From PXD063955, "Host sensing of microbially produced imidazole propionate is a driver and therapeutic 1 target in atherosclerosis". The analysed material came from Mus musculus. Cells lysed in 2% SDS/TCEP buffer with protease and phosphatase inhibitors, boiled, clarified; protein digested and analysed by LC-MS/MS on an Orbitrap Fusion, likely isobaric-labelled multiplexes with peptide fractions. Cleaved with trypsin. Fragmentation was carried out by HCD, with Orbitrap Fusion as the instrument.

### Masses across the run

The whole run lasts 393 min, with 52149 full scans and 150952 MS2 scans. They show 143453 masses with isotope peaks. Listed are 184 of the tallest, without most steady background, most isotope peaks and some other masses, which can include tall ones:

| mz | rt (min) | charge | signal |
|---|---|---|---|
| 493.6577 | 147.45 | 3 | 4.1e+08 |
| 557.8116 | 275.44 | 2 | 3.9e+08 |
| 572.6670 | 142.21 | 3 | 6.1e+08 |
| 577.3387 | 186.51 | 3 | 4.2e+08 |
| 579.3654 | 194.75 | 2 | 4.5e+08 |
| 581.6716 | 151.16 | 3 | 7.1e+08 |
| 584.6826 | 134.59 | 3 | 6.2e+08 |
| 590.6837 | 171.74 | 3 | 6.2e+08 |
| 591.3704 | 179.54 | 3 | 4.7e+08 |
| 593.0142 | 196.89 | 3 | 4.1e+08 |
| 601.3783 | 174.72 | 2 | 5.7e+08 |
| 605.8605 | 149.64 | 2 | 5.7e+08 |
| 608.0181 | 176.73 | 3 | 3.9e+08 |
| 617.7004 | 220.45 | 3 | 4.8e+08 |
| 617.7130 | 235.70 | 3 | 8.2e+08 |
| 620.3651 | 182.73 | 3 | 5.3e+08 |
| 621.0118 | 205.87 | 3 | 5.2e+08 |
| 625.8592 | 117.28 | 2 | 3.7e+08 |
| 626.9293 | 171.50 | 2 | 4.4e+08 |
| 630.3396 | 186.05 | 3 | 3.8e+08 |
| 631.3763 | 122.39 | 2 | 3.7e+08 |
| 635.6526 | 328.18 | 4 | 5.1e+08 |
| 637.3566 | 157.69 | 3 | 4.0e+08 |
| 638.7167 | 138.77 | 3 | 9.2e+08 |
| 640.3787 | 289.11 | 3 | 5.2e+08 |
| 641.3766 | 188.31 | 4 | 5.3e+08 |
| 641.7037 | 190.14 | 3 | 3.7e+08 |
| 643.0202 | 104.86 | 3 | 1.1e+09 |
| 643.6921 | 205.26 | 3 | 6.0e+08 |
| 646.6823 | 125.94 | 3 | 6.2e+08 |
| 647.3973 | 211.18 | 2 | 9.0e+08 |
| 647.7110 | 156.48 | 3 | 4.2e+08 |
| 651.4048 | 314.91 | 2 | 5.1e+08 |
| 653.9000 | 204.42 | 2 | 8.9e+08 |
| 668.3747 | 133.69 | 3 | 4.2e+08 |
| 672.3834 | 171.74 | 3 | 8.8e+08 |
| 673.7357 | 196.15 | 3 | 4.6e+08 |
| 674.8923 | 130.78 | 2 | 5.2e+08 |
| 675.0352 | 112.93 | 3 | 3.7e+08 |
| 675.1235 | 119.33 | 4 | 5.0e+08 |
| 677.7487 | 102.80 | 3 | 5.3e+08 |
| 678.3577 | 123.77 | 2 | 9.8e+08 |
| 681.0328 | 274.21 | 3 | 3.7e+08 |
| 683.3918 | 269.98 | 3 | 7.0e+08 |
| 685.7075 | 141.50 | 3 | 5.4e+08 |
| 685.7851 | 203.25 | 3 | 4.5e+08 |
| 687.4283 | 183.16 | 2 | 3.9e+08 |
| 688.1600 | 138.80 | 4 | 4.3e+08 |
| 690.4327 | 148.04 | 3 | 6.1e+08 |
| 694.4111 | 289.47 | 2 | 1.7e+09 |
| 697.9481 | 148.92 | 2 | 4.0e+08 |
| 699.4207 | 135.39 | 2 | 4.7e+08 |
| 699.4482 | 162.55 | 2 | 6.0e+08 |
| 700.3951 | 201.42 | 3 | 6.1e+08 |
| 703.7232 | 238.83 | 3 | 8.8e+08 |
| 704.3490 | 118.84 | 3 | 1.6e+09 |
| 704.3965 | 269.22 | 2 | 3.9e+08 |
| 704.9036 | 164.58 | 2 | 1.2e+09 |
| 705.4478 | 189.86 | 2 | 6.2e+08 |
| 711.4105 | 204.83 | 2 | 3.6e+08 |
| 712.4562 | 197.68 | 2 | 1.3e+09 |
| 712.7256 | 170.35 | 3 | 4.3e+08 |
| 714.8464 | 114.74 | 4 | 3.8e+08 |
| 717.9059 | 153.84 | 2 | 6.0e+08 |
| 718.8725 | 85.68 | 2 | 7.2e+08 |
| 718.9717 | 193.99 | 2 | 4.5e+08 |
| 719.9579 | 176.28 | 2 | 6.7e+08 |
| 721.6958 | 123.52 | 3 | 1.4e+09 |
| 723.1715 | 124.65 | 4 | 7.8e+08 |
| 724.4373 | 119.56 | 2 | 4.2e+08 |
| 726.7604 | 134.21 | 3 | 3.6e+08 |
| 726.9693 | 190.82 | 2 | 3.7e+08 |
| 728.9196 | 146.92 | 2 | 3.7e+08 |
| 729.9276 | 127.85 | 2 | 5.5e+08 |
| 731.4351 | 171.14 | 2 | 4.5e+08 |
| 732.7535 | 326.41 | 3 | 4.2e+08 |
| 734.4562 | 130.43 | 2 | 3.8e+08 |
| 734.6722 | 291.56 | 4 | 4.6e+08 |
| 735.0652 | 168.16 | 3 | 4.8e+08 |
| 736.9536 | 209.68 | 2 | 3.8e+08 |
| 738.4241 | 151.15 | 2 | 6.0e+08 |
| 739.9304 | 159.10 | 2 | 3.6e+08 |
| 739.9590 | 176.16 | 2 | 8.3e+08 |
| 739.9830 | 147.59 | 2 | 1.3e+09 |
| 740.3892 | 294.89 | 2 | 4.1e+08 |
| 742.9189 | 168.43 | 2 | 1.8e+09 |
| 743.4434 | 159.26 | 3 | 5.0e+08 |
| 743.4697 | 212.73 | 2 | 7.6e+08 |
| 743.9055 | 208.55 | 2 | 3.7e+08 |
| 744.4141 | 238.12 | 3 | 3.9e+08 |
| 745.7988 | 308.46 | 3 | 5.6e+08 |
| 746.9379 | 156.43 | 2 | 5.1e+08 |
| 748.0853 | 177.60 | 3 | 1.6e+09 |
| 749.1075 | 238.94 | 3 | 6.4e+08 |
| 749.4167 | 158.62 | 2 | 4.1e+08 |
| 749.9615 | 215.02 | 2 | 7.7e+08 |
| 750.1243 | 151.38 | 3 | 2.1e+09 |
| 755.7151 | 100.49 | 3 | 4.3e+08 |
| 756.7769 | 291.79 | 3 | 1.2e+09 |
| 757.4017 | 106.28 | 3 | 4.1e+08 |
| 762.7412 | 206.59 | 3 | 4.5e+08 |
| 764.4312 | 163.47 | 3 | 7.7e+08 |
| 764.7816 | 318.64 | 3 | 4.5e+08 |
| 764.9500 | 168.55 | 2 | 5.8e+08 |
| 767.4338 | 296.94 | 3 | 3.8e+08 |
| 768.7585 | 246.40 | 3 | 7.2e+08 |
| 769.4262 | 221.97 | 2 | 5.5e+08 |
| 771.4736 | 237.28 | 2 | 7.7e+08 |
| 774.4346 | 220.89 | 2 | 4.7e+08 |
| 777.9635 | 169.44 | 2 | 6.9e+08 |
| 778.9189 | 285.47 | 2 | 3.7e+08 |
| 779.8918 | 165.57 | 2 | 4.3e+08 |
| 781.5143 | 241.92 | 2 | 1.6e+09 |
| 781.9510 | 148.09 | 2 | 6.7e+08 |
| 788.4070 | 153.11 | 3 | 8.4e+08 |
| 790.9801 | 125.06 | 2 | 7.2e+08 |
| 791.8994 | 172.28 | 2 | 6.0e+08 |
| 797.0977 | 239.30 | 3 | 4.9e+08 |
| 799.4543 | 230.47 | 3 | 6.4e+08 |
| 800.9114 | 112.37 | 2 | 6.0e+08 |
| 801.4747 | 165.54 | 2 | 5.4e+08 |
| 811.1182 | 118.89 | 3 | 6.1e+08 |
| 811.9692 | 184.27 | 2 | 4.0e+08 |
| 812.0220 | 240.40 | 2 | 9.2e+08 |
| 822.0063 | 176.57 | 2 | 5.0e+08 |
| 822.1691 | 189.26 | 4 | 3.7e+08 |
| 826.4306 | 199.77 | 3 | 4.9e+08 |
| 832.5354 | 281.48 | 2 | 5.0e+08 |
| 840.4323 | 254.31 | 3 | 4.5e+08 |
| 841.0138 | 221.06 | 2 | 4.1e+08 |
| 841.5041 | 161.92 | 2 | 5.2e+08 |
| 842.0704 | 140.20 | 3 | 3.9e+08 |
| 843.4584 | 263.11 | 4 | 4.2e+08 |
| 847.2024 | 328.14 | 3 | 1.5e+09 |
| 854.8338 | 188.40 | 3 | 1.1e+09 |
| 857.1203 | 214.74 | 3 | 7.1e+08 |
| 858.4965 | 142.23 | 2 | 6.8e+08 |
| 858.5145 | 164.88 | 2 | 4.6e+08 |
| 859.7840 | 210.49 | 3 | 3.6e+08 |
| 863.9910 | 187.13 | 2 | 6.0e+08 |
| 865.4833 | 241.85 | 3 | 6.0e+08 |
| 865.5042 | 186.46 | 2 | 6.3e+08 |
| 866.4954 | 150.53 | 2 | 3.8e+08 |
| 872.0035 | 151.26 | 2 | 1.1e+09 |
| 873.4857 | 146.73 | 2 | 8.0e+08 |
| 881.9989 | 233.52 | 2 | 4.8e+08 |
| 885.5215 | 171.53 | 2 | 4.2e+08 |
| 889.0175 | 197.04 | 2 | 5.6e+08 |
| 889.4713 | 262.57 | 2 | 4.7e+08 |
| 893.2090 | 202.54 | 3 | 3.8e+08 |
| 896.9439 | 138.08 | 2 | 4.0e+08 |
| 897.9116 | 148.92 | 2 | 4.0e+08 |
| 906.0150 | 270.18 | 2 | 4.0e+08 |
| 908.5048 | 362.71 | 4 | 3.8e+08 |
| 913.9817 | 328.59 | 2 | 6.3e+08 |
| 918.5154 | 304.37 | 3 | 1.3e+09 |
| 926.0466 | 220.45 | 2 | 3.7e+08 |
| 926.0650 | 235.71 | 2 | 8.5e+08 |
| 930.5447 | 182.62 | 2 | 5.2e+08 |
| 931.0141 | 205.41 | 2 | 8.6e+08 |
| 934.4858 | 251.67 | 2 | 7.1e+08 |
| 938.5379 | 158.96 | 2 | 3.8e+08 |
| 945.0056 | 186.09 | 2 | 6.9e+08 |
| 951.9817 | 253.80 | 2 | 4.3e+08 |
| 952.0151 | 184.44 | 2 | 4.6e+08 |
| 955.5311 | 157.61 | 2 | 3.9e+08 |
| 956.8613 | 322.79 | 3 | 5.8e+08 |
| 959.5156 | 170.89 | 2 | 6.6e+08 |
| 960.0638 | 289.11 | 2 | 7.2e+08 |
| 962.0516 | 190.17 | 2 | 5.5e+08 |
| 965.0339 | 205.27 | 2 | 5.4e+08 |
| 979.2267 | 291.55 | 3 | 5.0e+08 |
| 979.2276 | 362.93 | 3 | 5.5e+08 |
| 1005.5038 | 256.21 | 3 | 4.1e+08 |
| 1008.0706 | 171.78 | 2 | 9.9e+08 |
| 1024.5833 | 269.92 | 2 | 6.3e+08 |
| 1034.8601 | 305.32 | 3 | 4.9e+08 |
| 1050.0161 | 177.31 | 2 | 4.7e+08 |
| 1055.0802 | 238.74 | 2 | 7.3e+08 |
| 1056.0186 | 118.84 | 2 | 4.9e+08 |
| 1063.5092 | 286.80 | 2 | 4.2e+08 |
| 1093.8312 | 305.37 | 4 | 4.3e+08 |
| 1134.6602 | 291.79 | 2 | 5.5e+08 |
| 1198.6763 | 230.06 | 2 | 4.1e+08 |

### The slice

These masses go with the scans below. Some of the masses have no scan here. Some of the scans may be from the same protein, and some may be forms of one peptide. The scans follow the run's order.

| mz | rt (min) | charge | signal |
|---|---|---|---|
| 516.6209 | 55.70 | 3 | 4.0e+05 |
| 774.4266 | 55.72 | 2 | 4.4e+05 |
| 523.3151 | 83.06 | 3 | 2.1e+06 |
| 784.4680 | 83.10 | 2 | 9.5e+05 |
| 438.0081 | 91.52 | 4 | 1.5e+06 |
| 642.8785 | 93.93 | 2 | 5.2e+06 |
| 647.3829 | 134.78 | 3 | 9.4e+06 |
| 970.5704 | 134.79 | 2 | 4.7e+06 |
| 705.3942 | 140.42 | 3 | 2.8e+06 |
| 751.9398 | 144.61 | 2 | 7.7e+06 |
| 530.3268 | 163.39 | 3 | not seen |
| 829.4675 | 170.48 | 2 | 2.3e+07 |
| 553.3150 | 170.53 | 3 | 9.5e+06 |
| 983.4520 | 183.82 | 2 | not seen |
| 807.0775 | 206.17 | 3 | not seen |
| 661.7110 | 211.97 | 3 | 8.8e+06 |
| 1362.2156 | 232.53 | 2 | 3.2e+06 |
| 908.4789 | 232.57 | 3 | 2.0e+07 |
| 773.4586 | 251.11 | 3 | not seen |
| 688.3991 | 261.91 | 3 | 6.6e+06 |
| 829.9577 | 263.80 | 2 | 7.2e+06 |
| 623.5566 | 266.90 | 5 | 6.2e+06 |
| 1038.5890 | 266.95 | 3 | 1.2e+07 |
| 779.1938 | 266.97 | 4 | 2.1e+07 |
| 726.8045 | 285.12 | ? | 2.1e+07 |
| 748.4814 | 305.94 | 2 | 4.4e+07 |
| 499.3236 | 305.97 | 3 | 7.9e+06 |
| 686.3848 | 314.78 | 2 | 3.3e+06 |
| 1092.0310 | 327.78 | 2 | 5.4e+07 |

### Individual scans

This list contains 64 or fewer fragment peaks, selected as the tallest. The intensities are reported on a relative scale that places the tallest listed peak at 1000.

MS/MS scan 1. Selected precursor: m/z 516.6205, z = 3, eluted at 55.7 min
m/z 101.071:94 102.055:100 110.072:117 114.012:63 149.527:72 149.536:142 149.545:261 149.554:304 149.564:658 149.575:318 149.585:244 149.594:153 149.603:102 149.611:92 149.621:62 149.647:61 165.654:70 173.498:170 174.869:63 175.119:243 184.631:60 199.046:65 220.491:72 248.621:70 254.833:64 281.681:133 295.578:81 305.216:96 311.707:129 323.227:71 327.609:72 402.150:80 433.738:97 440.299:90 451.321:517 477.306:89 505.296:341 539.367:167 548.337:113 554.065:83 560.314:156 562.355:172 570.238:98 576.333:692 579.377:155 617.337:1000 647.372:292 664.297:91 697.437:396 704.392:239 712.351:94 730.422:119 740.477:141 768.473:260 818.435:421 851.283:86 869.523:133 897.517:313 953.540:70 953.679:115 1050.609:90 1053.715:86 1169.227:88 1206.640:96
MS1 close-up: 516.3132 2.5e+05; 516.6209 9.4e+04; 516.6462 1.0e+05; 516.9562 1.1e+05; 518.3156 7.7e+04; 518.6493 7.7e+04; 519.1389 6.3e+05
Marked peaks:
175.119	y1
560.314	y5
617.337	y6
730.422	y7
505.296	b2
576.333	b3
647.372	b4
704.392	b5
818.435	b6
477.306	a2
548.337	a3
101.071	immonium Q
102.055	immonium E
305.216	whole tag
Sequence: [+304.2071]-EAAAGNIGGQTVR
Confidence: confident, 99%
From: Multifunctional protein CAD (Cad, B2RQC6)

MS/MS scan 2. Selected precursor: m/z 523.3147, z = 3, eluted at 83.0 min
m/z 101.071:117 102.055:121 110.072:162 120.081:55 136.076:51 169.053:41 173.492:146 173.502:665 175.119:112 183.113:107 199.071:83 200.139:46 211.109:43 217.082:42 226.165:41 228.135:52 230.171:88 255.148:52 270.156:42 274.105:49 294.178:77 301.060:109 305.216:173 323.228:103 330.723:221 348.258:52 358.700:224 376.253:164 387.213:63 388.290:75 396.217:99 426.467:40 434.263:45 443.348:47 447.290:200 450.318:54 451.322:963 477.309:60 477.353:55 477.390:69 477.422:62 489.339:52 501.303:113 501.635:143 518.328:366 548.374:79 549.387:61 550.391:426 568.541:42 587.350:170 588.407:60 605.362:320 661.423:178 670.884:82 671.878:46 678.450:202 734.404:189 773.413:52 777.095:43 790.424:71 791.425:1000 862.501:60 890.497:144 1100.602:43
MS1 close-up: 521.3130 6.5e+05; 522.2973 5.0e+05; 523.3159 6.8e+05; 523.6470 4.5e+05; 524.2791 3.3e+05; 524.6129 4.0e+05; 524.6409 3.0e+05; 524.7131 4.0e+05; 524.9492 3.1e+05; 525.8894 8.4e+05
Marked peaks:
451.322	y1
226.165	y1++
550.391	y2
678.450	y3
376.253	b1
447.290	b2
518.328	b3
605.362	b4
734.404	b5
791.425	b6
890.497	b7
661.423	y3-NH3
587.350	b4-H2O
773.413	b6-H2O
1100.602	b9-NH3
348.258	a1
862.501	a7
199.071	SE-H2O internal
200.139	VQ-CO internal
217.082	SE internal
228.135	VQ internal
274.105	SEG internal
101.071	immonium Q
102.055	immonium E
305.216	whole tag
Sequence: [+304.2071]-AAASEGVQVK[+304.2071]
Confidence: confident, 99%
From: Methyl-CpG-binding protein 2 (Mecp2, Q9Z2D6)

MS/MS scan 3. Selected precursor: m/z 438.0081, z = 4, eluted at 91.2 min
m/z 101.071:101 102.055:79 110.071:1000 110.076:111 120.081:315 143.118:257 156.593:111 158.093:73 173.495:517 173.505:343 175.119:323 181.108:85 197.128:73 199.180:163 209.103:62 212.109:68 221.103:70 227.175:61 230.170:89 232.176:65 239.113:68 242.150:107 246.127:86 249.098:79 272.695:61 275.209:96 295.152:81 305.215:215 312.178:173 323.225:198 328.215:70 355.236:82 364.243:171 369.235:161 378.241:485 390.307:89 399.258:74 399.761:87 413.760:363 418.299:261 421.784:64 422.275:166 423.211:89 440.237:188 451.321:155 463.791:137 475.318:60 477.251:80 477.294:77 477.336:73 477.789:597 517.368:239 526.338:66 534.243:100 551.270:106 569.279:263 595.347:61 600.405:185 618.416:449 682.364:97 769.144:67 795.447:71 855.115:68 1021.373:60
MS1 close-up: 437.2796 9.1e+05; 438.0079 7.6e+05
Marked peaks:
175.119	y1
312.178	y2
156.593	y2++
440.237	y3
569.279	y4
682.364	y5
795.447	y6
418.299	b1
517.368	b2
618.416	b3
378.241	b4++
413.760	b5++
477.789	b6++
158.093	y1-NH3
295.152	y2-NH3
423.211	y3-NH3
212.109	y3-NH3++
551.270	y4-H2O
600.405	b3-H2O
369.235	b4-H2O++
390.307	a1
181.108	HA-CO internal
199.180	LL-CO internal
209.103	HA internal
221.103	TH-H2O internal
227.175	LL internal
239.113	TH internal
242.150	QL internal
355.236	QLL internal
101.071	immonium Q
102.055	immonium E
110.071	immonium H
305.215	whole tag
Sequence: [+304.2071]-IVTHAQLLEQHR
Confidence: confident, 99%
From: Multifunctional protein CAD (Cad, B2RQC6)

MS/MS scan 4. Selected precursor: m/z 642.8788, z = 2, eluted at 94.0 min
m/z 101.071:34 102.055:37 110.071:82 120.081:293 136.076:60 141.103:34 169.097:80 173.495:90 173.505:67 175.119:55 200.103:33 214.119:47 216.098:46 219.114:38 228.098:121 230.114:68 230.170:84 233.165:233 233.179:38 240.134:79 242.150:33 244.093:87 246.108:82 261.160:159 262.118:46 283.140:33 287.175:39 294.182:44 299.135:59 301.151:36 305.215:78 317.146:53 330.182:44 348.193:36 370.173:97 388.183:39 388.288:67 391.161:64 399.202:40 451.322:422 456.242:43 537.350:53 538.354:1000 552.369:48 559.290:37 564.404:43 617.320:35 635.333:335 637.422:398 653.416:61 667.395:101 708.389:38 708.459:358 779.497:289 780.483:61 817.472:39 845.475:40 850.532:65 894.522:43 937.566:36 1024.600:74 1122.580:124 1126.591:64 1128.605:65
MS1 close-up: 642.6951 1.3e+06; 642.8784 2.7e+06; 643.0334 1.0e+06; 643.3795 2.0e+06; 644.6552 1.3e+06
Marked peaks:
451.322	y1
538.354	y2
637.422	y3
708.459	y4
779.497	y5
850.532	y6
937.566	y7
1024.600	y8
261.160	b2
348.193	b3
330.182	b3-H2O
559.290	b6-H2O
233.165	a2
214.119	AAA internal
228.098	SSA-H2O internal
230.114	SAA internal
242.150	AAV internal
246.108	SSA internal
301.151	SAAA internal
317.146	SSAA internal
120.081	immonium F
305.215	whole tag
Sequence: FLSSAAAVSK[+304.2071]
Confidence: confident, 99%
From: Multifunctional protein CAD (Cad, B2RQC6)

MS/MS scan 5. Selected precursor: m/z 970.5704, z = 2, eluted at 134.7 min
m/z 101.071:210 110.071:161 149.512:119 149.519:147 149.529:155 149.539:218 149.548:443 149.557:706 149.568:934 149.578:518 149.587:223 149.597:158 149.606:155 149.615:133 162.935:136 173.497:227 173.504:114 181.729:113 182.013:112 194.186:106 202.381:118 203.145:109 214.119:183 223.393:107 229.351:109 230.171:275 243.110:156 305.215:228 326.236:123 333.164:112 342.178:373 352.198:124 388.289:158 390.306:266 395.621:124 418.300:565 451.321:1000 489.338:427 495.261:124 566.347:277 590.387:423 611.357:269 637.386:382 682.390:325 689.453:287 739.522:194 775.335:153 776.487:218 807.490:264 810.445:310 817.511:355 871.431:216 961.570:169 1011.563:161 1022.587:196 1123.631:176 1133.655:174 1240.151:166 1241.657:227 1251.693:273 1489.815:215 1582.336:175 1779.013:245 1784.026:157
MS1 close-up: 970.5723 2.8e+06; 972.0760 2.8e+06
Marked peaks:
451.321	y1
566.347	y2
637.386	y3
807.490	y5
1022.587	y7
1123.631	y8
1251.693	y9
418.300	b1
489.338	b2
590.387	b3
689.453	b4
817.511	b5
1133.655	b8
1489.815	b12
390.306	a1
961.570	parent-H2O++
101.071	immonium Q
305.215	whole tag
Sequence: [+304.2071]-IATVQTSQGLADK[+304.2071]
Confidence: confident, 99%
From: Multifunctional protein CAD (Cad, B2RQC6)

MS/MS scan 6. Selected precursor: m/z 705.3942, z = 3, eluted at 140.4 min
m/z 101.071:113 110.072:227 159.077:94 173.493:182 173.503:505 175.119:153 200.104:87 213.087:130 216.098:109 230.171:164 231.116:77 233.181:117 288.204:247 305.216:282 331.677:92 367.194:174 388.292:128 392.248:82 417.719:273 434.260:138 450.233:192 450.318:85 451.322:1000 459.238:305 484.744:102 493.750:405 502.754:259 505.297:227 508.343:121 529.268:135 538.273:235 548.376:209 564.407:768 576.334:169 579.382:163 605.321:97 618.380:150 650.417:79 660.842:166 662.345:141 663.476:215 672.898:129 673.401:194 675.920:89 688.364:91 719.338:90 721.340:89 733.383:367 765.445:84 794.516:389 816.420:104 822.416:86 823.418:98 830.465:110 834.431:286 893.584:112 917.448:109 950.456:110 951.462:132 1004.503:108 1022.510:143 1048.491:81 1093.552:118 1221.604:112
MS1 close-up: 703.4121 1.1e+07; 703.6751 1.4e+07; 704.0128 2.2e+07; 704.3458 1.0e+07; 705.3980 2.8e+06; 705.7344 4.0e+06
Marked peaks:
451.322	y1
564.407	y2
663.476	y3
794.516	y4
893.584	y5
605.321	b4
662.345	b5
733.383	b6
834.431	b7
1022.510	b9
1093.552	b10
1221.604	b11
816.420	b7-H2O
1004.503	b9-H2O
101.071	immonium Q
305.216	whole tag
Sequence: [+304.2071]-GEGGGATTSAQVMVIK[+304.2071]
Confidence: probable, 90%
From: Methyl-CpG-binding protein 2 (Mecp2, Q9Z2D6)

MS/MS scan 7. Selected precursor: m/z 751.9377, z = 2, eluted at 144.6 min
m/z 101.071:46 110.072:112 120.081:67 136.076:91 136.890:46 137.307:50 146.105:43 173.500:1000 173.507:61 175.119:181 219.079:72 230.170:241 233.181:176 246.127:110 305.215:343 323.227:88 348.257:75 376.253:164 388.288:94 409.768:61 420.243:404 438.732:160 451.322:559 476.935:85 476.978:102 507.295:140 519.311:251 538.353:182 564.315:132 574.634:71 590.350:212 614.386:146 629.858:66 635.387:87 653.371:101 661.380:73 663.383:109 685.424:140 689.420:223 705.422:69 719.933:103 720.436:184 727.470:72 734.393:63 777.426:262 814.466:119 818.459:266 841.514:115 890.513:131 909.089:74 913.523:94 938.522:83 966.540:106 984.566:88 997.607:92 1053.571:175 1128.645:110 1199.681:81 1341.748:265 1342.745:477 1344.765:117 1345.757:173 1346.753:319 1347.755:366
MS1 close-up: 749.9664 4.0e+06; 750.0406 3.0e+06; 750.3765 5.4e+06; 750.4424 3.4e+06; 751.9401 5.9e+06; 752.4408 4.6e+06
Marked peaks:
451.322	y1
538.353	y2
685.424	y3
814.466	y4
984.566	y6
420.243	b1
519.311	b2
590.350	b3
689.420	b4
818.459	b5
120.081	immonium F
305.215	whole tag
Sequence: [+304.2071]-DVAVEFSK[+304.2071]
Confidence: confident, 99%
From: Zinc finger protein 9 (Zfp9, Q8BIS1)

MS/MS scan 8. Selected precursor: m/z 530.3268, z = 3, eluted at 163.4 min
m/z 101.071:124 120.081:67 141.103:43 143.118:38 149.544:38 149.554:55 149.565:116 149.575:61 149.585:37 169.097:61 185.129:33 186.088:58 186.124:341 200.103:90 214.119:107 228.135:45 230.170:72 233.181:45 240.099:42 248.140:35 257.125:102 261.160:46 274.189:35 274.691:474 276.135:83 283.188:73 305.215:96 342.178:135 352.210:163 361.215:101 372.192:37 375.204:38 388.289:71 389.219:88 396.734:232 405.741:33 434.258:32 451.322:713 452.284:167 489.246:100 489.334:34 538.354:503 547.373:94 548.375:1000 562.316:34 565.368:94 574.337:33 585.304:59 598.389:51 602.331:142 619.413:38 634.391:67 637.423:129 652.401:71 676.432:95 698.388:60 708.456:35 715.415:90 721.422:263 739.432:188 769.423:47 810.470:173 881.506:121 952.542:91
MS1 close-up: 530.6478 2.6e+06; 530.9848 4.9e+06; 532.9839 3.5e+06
Against scan 4, the neutral mass is about 304.22 Da heavier. Shared peaks include scan 4's y1, y2, y3 and y4. Moved by the same mass: scan 4's b2 to 565.368, b3 to 652.401.
Marked peaks:
451.322	y1
538.354	y2
637.423	y3
708.456	y4
452.284	b1
565.368	b2
652.401	b3
739.432	b4
810.470	b5
881.506	b6
952.542	b7
619.413	y3-H2O
634.391	b3-H2O
721.422	b4-H2O
214.119	AAA internal
120.081	immonium F
305.215	whole tag
Sequence: [+304.2071]-FLSSAAAVSK[+304.2071]
Confidence: probable, 90%
From: Multifunctional protein CAD (Cad, B2RQC6)

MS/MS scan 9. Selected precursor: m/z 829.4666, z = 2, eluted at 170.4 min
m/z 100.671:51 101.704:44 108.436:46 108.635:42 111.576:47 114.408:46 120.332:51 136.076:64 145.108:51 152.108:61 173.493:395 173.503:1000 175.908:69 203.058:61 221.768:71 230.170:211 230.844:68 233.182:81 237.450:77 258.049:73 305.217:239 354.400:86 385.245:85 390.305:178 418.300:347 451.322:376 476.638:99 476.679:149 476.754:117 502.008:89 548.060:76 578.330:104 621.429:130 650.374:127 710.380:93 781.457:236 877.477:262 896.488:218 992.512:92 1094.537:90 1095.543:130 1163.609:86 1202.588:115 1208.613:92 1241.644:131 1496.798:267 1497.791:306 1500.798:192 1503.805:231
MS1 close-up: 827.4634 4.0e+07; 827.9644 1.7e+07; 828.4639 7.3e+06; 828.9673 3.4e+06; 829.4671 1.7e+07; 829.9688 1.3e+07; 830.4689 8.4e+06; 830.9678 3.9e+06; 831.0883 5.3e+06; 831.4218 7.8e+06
Marked peaks:
451.322	y1
621.429	y3
781.457	y4
896.488	y5
418.300	b1
578.330	b2
877.477	b5
1094.537	b7
390.305	a1
305.217	whole tag
Sequence: [+304.2071]-IC[+57.0215]ALDC[+57.0215]GLK[+304.2071]
Confidence: confident, 99%
From: Multifunctional protein CAD (Cad, B2RQC6)

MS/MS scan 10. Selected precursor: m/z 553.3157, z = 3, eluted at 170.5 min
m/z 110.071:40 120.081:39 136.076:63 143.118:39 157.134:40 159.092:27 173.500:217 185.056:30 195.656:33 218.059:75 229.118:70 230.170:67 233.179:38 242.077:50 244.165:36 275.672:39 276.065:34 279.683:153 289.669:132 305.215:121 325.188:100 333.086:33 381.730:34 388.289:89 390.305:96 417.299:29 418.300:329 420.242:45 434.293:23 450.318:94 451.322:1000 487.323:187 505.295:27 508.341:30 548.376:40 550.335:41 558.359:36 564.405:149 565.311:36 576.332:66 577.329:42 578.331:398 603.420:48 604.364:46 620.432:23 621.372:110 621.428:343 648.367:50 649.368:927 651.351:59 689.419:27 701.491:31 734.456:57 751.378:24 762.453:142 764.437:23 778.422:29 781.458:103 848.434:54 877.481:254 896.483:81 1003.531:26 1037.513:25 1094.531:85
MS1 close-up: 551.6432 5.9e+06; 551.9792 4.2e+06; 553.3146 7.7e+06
The same neutral mass as scan 9, at another charge and at about the same time. The peaks in common include scan 9's b1, b2, b5, b7, y1, y3, y4 and y5.
Marked peaks:
451.322	y1
564.405	y2
621.428	y3
781.458	y4
896.483	y5
418.300	b1
578.331	b2
649.368	b3
762.453	b4
877.481	b5
1037.513	b6
1094.531	b7
434.293	y1-NH3
603.420	y3-H2O
764.437	y4-NH3
390.305	a1
550.335	a2
621.372	a3
734.456	a4
218.059	C[+57.0215]G internal
229.118	LD internal
276.065	DC[+57.0215] internal
333.086	DC[+57.0215]G internal
305.215	whole tag
Sequence: [+304.2071]-IC[+57.0215]ALDC[+57.0215]GLK[+304.2071]
Confidence: confident, 99%
From: Multifunctional protein CAD (Cad, B2RQC6)

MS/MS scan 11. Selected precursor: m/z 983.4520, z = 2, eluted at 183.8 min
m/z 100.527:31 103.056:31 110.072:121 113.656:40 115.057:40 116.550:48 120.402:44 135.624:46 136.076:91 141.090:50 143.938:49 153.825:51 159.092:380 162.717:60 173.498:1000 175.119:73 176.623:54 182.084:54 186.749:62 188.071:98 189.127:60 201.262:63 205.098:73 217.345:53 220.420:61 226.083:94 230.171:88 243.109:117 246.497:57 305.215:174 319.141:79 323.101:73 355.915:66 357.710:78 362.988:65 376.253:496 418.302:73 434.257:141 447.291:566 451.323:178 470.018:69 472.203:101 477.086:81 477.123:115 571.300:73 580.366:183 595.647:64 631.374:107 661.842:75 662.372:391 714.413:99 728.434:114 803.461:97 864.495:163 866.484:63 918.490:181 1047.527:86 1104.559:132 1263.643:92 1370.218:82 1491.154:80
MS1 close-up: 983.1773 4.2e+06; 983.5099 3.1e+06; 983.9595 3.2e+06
Marked peaks:
205.098	y1
319.141	y2
376.253	b1
447.291	b2
631.374	b4
803.461	b6
918.490	b7
1047.527	b8
1104.559	b9
714.413	b5-H2O
472.203	PSTAD internal
159.092	immonium W
305.215	whole tag
Sequence: [+304.2071]-AAPSTADEGWDNQNW
Confidence: confident, 99%
From: ADP-ribosylation factor GTPase-activating protein 1 (Arfgap1, Q9EPJ9)

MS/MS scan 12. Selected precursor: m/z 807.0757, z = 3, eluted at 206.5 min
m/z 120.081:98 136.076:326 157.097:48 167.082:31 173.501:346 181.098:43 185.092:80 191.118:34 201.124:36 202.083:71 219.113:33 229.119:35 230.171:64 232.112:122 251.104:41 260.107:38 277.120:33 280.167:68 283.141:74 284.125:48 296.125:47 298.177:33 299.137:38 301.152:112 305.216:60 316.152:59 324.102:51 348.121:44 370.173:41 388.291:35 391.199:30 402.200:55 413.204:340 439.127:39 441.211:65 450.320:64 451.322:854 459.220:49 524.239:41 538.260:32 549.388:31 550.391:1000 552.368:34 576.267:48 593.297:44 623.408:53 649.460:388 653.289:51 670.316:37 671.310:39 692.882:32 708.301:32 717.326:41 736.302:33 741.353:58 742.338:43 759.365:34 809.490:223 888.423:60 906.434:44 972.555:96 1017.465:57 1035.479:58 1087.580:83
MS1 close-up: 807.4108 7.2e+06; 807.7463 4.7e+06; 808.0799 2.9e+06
Marked peaks:
451.322	y1
550.391	y2
649.460	y3
809.490	y4
972.555	y5
1087.580	y6
692.882	y9++
202.083	b2
301.152	b3
402.200	b4
459.220	b5
759.365	b9
906.434	b10
1035.479	b11
283.141	b3-H2O
284.125	b3-NH3
441.211	b5-H2O
670.316	b8-H2O
741.353	b9-H2O
742.338	b9-NH3
888.423	b10-H2O
1017.465	b11-H2O
157.097	PS-CO internal
167.082	PS-H2O internal
185.092	PS internal
191.118	AF-CO internal
201.124	VT internal
219.113	AF internal
229.119	LD internal
232.112	C[+57.0215]V-CO internal
260.107	C[+57.0215]V internal
277.120	FE internal
280.167	PSL-H2O internal
298.177	PSL internal
316.152	SLD internal
324.102	YC[+57.0215] internal
391.199	TAAF internal
413.204	PSLD internal
439.127	DYC[+57.0215] internal
576.267	PSLDY internal
736.302	PSLDYC[+57.0215] internal
120.081	immonium F
136.076	immonium Y
305.216	whole tag
Sequence: NSVTGGTAAFEPSLDYC[+57.0215]VVK[+304.2071]
Confidence: confident, 99%
From: Multifunctional protein CAD (Cad, B2RQC6)

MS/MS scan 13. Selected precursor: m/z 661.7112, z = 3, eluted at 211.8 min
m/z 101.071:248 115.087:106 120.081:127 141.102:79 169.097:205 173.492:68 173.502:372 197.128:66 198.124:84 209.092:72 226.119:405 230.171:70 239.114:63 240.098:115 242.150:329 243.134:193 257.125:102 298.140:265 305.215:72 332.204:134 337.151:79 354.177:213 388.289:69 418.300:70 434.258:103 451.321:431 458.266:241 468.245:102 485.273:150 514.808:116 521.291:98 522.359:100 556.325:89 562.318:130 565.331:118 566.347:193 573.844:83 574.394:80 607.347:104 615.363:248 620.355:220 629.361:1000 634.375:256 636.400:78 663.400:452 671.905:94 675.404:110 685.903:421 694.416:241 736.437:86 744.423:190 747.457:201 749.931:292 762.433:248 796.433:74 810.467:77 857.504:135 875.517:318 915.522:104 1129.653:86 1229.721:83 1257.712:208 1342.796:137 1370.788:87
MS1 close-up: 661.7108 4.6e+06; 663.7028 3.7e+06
Marked peaks:
451.321	y1
522.359	y2
636.400	y3
796.433	y4
521.291	b2
634.375	b3
747.457	b4
875.517	b5
857.504	b5-H2O
101.071	immonium Q
305.215	whole tag
Sequence: [+304.2071]-SELLQQALC[+57.0215]NAK[+304.2071]
Confidence: confident, 98%
From: Dystonin (Dst, S4R1P5)

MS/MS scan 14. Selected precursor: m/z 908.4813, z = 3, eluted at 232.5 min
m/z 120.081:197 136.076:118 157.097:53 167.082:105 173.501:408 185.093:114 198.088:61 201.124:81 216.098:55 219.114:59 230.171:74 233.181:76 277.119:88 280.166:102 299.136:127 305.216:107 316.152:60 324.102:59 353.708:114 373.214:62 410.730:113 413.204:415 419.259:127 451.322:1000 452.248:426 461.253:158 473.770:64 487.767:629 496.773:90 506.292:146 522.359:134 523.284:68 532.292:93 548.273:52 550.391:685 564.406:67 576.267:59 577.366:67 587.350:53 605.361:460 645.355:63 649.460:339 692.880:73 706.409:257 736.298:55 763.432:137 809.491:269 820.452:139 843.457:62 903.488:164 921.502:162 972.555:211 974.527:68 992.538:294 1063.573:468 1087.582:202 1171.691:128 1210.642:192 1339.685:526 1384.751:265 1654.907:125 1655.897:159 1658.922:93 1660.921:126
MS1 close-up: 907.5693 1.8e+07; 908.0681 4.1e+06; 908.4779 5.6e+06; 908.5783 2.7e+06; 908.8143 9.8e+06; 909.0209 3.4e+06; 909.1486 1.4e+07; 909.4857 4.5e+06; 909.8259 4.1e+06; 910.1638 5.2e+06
Against scan 12, this peptide measures about 304.22 Da heavier. The peaks in common include that scan's y1, y2, y3, y4, y5, y6 and y9++. Shifted by that mass: scan 12's b2 to 506.292, b3 to 605.361, b4 to 706.409, b5 to 763.432, b9 to 1063.573.
Marked peaks:
451.322	y1
550.391	y2
649.460	y3
809.491	y4
972.555	y5
1087.582	y6
1384.751	y9
692.880	y9++
419.259	b1
506.292	b2
605.361	b3
706.409	b4
763.432	b5
820.452	b6
921.502	b7
992.538	b8
1063.573	b9
1210.642	b10
1339.685	b11
587.350	b3-H2O
903.488	b7-H2O
974.527	b8-H2O
577.366	a3
157.097	PS-CO internal
167.082	PS-H2O internal
185.093	PS internal
198.088	TGG-H2O internal
201.124	VT internal
216.098	TGG internal
219.114	AF internal
277.119	FE internal
316.152	SLD internal
324.102	YC[+57.0215] internal
413.204	PSLD internal
576.267	PSLDY internal
736.298	PSLDYC[+57.0215] internal
120.081	immonium F
136.076	immonium Y
305.216	whole tag
Sequence: [+304.2071]-NSVTGGTAAFEPSLDYC[+57.0215]VVK[+304.2071]
Confidence: confident, 99%
From: Multifunctional protein CAD (Cad, B2RQC6)

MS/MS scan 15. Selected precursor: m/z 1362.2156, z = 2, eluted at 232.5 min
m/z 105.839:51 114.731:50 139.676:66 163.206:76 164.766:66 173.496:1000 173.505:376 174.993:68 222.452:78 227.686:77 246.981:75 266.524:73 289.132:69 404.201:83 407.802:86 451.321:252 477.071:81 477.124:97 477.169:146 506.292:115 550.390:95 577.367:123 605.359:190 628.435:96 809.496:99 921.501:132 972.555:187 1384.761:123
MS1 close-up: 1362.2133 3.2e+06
Same neutral mass as scan 14, at another charge and at about the same time. The peaks in common include scan 14's b2, b3, b7, y1, y2, y4, y5 and y9.
Marked peaks:
451.321	y1
550.390	y2
809.496	y4
972.555	y5
1384.761	y9
506.292	b2
605.359	b3
921.501	b7
577.367	a3
Sequence: [+304.2071]-NSVTGGTAAFEPSLDYC[+57.0215]VVK[+304.2071]
Confidence: probable, 90%
From: Multifunctional protein CAD (Cad, B2RQC6)

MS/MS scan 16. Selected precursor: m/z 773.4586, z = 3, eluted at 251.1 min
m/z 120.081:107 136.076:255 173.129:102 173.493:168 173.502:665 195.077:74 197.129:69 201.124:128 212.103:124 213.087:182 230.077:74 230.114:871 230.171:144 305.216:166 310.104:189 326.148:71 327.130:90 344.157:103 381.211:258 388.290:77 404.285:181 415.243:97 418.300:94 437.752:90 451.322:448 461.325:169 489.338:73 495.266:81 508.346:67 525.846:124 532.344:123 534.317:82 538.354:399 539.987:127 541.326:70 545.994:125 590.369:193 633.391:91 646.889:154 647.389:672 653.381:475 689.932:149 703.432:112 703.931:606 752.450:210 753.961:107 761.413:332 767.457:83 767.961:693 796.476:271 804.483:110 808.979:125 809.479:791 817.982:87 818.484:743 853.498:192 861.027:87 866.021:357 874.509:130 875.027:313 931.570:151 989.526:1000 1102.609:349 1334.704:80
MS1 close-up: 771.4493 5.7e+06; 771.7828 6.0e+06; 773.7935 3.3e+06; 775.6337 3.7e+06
Marked peaks:
230.114	y2
344.157	y3
489.338	b2
461.325	b3++
525.846	b4++
590.369	b5++
647.389	b6++
703.931	b7++
767.961	b8++
818.484	b9++
875.027	b10++
931.570	b11++
212.103	y2-H2O
213.087	y2-NH3
326.148	y3-H2O
327.130	y3-NH3
809.479	b9-H2O++
866.021	b10-H2O++
767.457	parent-H2O+++
804.483	LK[+304.2071]EE internal
305.216	whole tag
Sequence: [+304.2071]-ALK[+304.2071]EENIQTLLINPN
Confidence: confident, 99%
From: Multifunctional protein CAD (Cad, B2RQC6)

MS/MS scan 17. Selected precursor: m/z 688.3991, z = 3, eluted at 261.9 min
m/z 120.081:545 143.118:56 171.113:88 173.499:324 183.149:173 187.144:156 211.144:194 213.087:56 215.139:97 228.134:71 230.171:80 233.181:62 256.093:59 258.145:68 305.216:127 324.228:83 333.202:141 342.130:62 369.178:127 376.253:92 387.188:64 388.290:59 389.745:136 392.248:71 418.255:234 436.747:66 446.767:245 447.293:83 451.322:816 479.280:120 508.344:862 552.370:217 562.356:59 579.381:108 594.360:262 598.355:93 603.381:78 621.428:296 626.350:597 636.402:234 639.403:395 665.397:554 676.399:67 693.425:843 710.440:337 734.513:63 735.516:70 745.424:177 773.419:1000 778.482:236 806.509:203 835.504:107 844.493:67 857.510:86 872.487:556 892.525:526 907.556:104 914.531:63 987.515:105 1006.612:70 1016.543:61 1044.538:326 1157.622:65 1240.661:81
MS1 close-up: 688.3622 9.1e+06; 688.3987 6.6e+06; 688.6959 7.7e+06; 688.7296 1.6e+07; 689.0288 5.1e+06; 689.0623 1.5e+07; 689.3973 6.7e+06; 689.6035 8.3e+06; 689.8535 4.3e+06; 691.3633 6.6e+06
Marked peaks:
451.322	y1
552.370	y2
639.403	y3
710.440	y4
857.510	y5
914.531	y6
376.253	b1
447.293	b2
594.360	b3
665.397	b4
778.482	b5
835.504	b6
892.525	b7
228.134	LGG internal
258.145	LGS internal
120.081	immonium F
305.216	whole tag
Sequence: [+304.2071]-AAFALGGLGSGFASTK[+304.2071]
Confidence: confident, 99%
From: Multifunctional protein CAD (Cad, B2RQC6)

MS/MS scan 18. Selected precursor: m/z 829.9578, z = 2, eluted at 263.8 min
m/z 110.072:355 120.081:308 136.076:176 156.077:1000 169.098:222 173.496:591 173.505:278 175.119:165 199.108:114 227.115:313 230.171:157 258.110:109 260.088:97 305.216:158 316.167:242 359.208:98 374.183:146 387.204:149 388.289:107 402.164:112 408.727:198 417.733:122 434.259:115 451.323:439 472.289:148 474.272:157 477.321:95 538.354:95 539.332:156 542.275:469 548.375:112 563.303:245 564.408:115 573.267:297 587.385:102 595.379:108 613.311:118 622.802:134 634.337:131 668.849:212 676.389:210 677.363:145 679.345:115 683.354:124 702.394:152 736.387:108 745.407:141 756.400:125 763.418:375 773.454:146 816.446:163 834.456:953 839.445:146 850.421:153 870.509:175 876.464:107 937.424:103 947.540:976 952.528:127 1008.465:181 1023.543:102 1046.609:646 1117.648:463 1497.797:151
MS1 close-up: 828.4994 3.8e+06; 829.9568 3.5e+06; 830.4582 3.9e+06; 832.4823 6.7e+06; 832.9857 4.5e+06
Marked peaks:
156.077	y1
227.115	y2
374.183	y3
542.275	y5
613.311	y6
434.259	b1
563.303	b2
676.389	b3
763.418	b4
834.456	b5
947.540	b6
1046.609	b7
1117.648	b8
745.407	b4-H2O
816.446	b5-H2O
169.098	AP internal
316.167	PAF internal
387.204	APAF internal
110.072	immonium H
120.081	immonium F
305.216	whole tag
Sequence: [+304.2071]-EELSALVAPAFAH
Confidence: confident, 99%
From: Multifunctional protein CAD (Cad, B2RQC6)

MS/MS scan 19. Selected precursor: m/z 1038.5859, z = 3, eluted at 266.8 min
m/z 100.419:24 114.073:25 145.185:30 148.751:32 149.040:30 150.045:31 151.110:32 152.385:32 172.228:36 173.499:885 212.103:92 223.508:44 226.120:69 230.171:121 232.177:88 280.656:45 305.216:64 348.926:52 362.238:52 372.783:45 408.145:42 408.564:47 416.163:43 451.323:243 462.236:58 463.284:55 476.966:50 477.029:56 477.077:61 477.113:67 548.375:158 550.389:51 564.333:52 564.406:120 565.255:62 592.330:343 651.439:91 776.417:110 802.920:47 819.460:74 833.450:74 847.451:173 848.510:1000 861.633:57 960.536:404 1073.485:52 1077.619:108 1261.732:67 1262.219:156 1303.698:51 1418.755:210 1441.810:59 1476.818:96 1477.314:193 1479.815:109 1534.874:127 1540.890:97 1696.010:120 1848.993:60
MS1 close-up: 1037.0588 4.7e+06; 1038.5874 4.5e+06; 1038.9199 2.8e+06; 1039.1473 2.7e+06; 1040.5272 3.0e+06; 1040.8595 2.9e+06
Marked peaks:
451.323	y1
564.406	y2
651.439	y3
1696.010	y13
848.510	y13++
1077.619	y17++
1261.732	y21++
362.238	b1
463.284	b2
592.330	b3
776.417	b5
847.451	b6
960.536	b7
1418.755	b11
564.333	a3
819.460	a6
212.103	PN internal
305.216	whole tag
Sequence: [+304.2071]-GTEPSALPFVDPNARPLAPEVSIK[+304.2071]
Confidence: probable, 90%
From: Multifunctional protein CAD (Cad, B2RQC6)

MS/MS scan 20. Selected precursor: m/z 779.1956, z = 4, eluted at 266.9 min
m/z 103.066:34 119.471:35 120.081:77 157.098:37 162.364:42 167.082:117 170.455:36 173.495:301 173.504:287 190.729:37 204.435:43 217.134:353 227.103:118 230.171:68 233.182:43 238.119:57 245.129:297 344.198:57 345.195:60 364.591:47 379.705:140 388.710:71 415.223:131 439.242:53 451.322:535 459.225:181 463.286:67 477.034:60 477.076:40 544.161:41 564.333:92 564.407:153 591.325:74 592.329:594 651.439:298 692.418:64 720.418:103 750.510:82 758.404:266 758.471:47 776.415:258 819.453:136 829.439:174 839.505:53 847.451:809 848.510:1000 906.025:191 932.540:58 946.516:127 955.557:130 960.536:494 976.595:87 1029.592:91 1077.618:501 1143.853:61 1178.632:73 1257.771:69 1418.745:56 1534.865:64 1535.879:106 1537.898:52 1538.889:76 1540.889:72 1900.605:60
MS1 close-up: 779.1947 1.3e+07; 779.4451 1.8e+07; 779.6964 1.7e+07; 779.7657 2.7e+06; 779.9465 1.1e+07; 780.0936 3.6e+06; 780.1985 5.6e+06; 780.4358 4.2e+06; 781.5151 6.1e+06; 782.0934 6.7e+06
Same neutral mass as scan 19, in a different charge state and at about the same time. Shared peaks include scan 19's b6, b7, b11, y1, y2, y3, y13++ and y17++.
Marked peaks:
451.322	y1
564.407	y2
651.439	y3
750.510	y4
1257.771	y9
848.510	y13++
906.025	y14++
955.557	y15++
1077.618	y17++
463.286	b2
592.329	b3
776.415	b5
847.451	b6
960.536	b7
1418.745	b11
839.505	y13-H2O++
758.404	b5-H2O
829.439	b6-H2O
564.333	a3
819.453	a6
932.540	a7
217.134	PF-CO internal
227.103	EP internal
245.129	PF internal
344.198	PFV internal
439.242	PNAR internal
459.225	PFVD internal
120.081	immonium F
Sequence: [+304.2071]-GTEPSALPFVDPNARPLAPEVSIK[+304.2071]
Confidence: confident, 99%
From: Multifunctional protein CAD (Cad, B2RQC6)

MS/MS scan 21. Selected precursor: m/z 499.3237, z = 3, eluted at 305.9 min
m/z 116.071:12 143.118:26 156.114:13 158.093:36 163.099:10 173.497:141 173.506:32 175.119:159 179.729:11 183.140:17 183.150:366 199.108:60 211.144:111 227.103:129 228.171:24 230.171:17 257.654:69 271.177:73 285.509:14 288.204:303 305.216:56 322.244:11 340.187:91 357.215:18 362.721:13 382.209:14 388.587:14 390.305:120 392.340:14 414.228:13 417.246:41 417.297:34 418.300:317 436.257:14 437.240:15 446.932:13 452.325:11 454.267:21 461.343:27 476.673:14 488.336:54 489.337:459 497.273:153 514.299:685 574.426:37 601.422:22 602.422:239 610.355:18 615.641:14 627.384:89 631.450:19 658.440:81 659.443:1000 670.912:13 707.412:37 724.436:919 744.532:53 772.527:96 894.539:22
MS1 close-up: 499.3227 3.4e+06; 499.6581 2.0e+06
Marked peaks:
175.119	y1
288.204	y2
417.246	y3
514.299	y4
257.654	y4++
627.384	y5
724.436	y6
362.721	y6++
894.539	y8
418.300	b1
489.337	b2
602.422	b3
659.443	b4
772.527	b5
158.093	y1-NH3
271.177	y2-NH3
497.273	y4-NH3
610.355	y5-NH3
707.412	y6-NH3
390.305	a1
461.343	a2
574.426	a3
631.450	a4
744.532	a5
183.150	IP-CO internal
199.108	PE-CO internal
211.144	IP internal
227.103	PE internal
340.187	LPE internal
437.240	PLPE internal
305.216	whole tag
Sequence: [+304.2071]-LALGIPLPELR
Confidence: probable, 90%
Close rivals: [+304.2071]-IALGLPIPEIR (unlikely, 10%)
From: Multifunctional protein CAD (Cad, B2RQC6) (or a close relative)

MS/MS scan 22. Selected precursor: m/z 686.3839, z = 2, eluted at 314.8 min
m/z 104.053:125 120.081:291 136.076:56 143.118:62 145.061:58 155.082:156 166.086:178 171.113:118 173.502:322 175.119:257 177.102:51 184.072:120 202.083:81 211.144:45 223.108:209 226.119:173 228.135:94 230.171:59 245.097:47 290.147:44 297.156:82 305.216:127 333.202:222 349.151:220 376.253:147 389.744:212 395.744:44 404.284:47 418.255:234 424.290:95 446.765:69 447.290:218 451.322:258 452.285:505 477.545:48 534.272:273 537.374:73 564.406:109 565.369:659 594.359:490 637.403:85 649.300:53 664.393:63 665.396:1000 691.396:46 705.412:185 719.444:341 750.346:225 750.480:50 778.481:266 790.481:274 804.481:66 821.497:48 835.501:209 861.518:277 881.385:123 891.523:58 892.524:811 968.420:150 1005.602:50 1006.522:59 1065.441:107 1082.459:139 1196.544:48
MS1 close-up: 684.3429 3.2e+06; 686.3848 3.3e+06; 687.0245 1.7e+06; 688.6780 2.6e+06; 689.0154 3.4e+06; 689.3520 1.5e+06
Compared with scan 17, the neutral mass is about 691.42 Da lighter. Recurring here: that scan's b1, b2, b3, b4, b5, b6 and b7. Shifted by that mass: scan 17's y5 to 166.086 (y1 here), y6 to 223.108 (y2 here).
Marked peaks:
166.086	y1
223.108	y2
376.253	b1
447.290	b2
594.359	b3
665.396	b4
778.481	b5
835.501	b6
892.524	b7
1005.602	b8
349.151	y4-H2O
637.403	a4
750.480	a5
184.072	GSG-H2O internal
202.083	GSG internal
228.135	LGG internal
120.081	immonium F
305.216	whole tag
Sequence: [+304.2071]-AAFALGGLGSGF
Confidence: confident, 99%
From: Multifunctional protein CAD (Cad, B2RQC6)

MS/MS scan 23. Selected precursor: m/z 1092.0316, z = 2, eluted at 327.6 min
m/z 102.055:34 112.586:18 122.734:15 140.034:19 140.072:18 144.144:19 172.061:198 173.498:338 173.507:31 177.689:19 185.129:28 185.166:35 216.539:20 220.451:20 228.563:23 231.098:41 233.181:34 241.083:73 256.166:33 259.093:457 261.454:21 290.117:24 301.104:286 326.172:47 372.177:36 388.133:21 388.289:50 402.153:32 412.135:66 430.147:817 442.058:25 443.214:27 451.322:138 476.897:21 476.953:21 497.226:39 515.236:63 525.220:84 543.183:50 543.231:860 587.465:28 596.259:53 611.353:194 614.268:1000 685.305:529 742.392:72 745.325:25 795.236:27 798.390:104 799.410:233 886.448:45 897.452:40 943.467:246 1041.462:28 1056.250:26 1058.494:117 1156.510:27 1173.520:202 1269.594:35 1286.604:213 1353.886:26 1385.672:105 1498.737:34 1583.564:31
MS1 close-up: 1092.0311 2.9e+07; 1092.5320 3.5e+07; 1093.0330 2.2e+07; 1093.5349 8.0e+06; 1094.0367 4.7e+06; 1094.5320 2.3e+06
Marked peaks: -
Sequence: unassigned

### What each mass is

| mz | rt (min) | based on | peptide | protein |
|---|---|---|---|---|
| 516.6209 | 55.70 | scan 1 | [+304.2071]-EAAAGNIGGQTVR | Cad |
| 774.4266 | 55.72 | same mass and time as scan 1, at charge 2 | [+304.2071]-EAAAGNIGGQTVR | Cad |
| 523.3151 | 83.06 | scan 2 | [+304.2071]-AAASEGVQVK[+304.2071] | Mecp2 |
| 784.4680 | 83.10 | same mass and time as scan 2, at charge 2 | [+304.2071]-AAASEGVQVK[+304.2071] | Mecp2 |
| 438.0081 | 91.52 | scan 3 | [+304.2071]-IVTHAQLLEQHR | Cad |
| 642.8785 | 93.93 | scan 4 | FLSSAAAVSK[+304.2071] | Cad |
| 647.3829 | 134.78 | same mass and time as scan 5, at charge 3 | [+304.2071]-IATVQTSQGLADK[+304.2071] | Cad |
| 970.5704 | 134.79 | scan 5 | [+304.2071]-IATVQTSQGLADK[+304.2071] | Cad |
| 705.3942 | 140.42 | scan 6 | [+304.2071]-GEGGGATTSAQVMVIK[+304.2071] | Mecp2 |
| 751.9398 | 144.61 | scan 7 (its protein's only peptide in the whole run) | [+304.2071]-DVAVEFSK[+304.2071] | Zfp9 (rests on one peptide) |
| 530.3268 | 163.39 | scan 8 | [+304.2071]-FLSSAAAVSK[+304.2071] | Cad |
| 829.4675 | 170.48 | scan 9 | [+304.2071]-IC[+57.0215]ALDC[+57.0215]GLK[+304.2071] | Cad |
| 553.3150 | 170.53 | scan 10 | [+304.2071]-IC[+57.0215]ALDC[+57.0215]GLK[+304.2071] | Cad |
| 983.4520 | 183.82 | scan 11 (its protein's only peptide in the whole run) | [+304.2071]-AAPSTADEGWDNQNW | Arfgap1 (rests on one peptide) |
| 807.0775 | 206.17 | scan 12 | NSVTGGTAAFEPSLDYC[+57.0215]VVK[+304.2071] | Cad |
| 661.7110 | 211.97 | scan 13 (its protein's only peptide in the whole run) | [+304.2071]-SELLQQALC[+57.0215]NAK[+304.2071] | Dst (rests on one peptide) |
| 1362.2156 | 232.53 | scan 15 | [+304.2071]-NSVTGGTAAFEPSLDYC[+57.0215]VVK[+304.2071] | Cad |
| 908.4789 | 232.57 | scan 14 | [+304.2071]-NSVTGGTAAFEPSLDYC[+57.0215]VVK[+304.2071] | Cad |
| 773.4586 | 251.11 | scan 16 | [+304.2071]-ALK[+304.2071]EENIQTLLINPN | Cad |
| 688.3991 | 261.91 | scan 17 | [+304.2071]-AAFALGGLGSGFASTK[+304.2071] | Cad |
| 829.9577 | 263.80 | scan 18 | [+304.2071]-EELSALVAPAFAH | Cad |
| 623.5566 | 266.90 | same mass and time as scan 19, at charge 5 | [+304.2071]-GTEPSALPFVDPNARPLAPEVSIK[+304.2071] | Cad |
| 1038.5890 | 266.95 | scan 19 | [+304.2071]-GTEPSALPFVDPNARPLAPEVSIK[+304.2071] | Cad |
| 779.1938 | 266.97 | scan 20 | [+304.2071]-GTEPSALPFVDPNARPLAPEVSIK[+304.2071] | Cad |
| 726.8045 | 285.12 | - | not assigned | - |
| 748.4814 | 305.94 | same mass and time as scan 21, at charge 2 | [+304.2071]-LALGIPLPELR | Cad (or a close relative) |
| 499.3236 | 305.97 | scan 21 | [+304.2071]-LALGIPLPELR | Cad (or a close relative) |
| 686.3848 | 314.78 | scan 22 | [+304.2071]-AAFALGGLGSGF | Cad |
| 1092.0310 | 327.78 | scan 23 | not assigned | - |

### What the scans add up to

- Scans 1, 3, 4, 5, 8, 9, 10, 12, 14, 15, 16, 17, 18, 19, 20, 21 and 22: 12 peptides of Multifunctional protein CAD (Cad, B2RQC6). These scans cover residues 142-165, 178-186, 359-371, 422-449, 556-584, 709-739, 843-854 and 1110-1119 of its 2225 residues. 1 of the peptides could also come from a close relative.
- Scans 2 and 6: 2 peptides of Methyl-CpG-binding protein 2 (Mecp2, Q9Z2D6). These scans cover residues 201-210 and 234-249 of its 484 residues.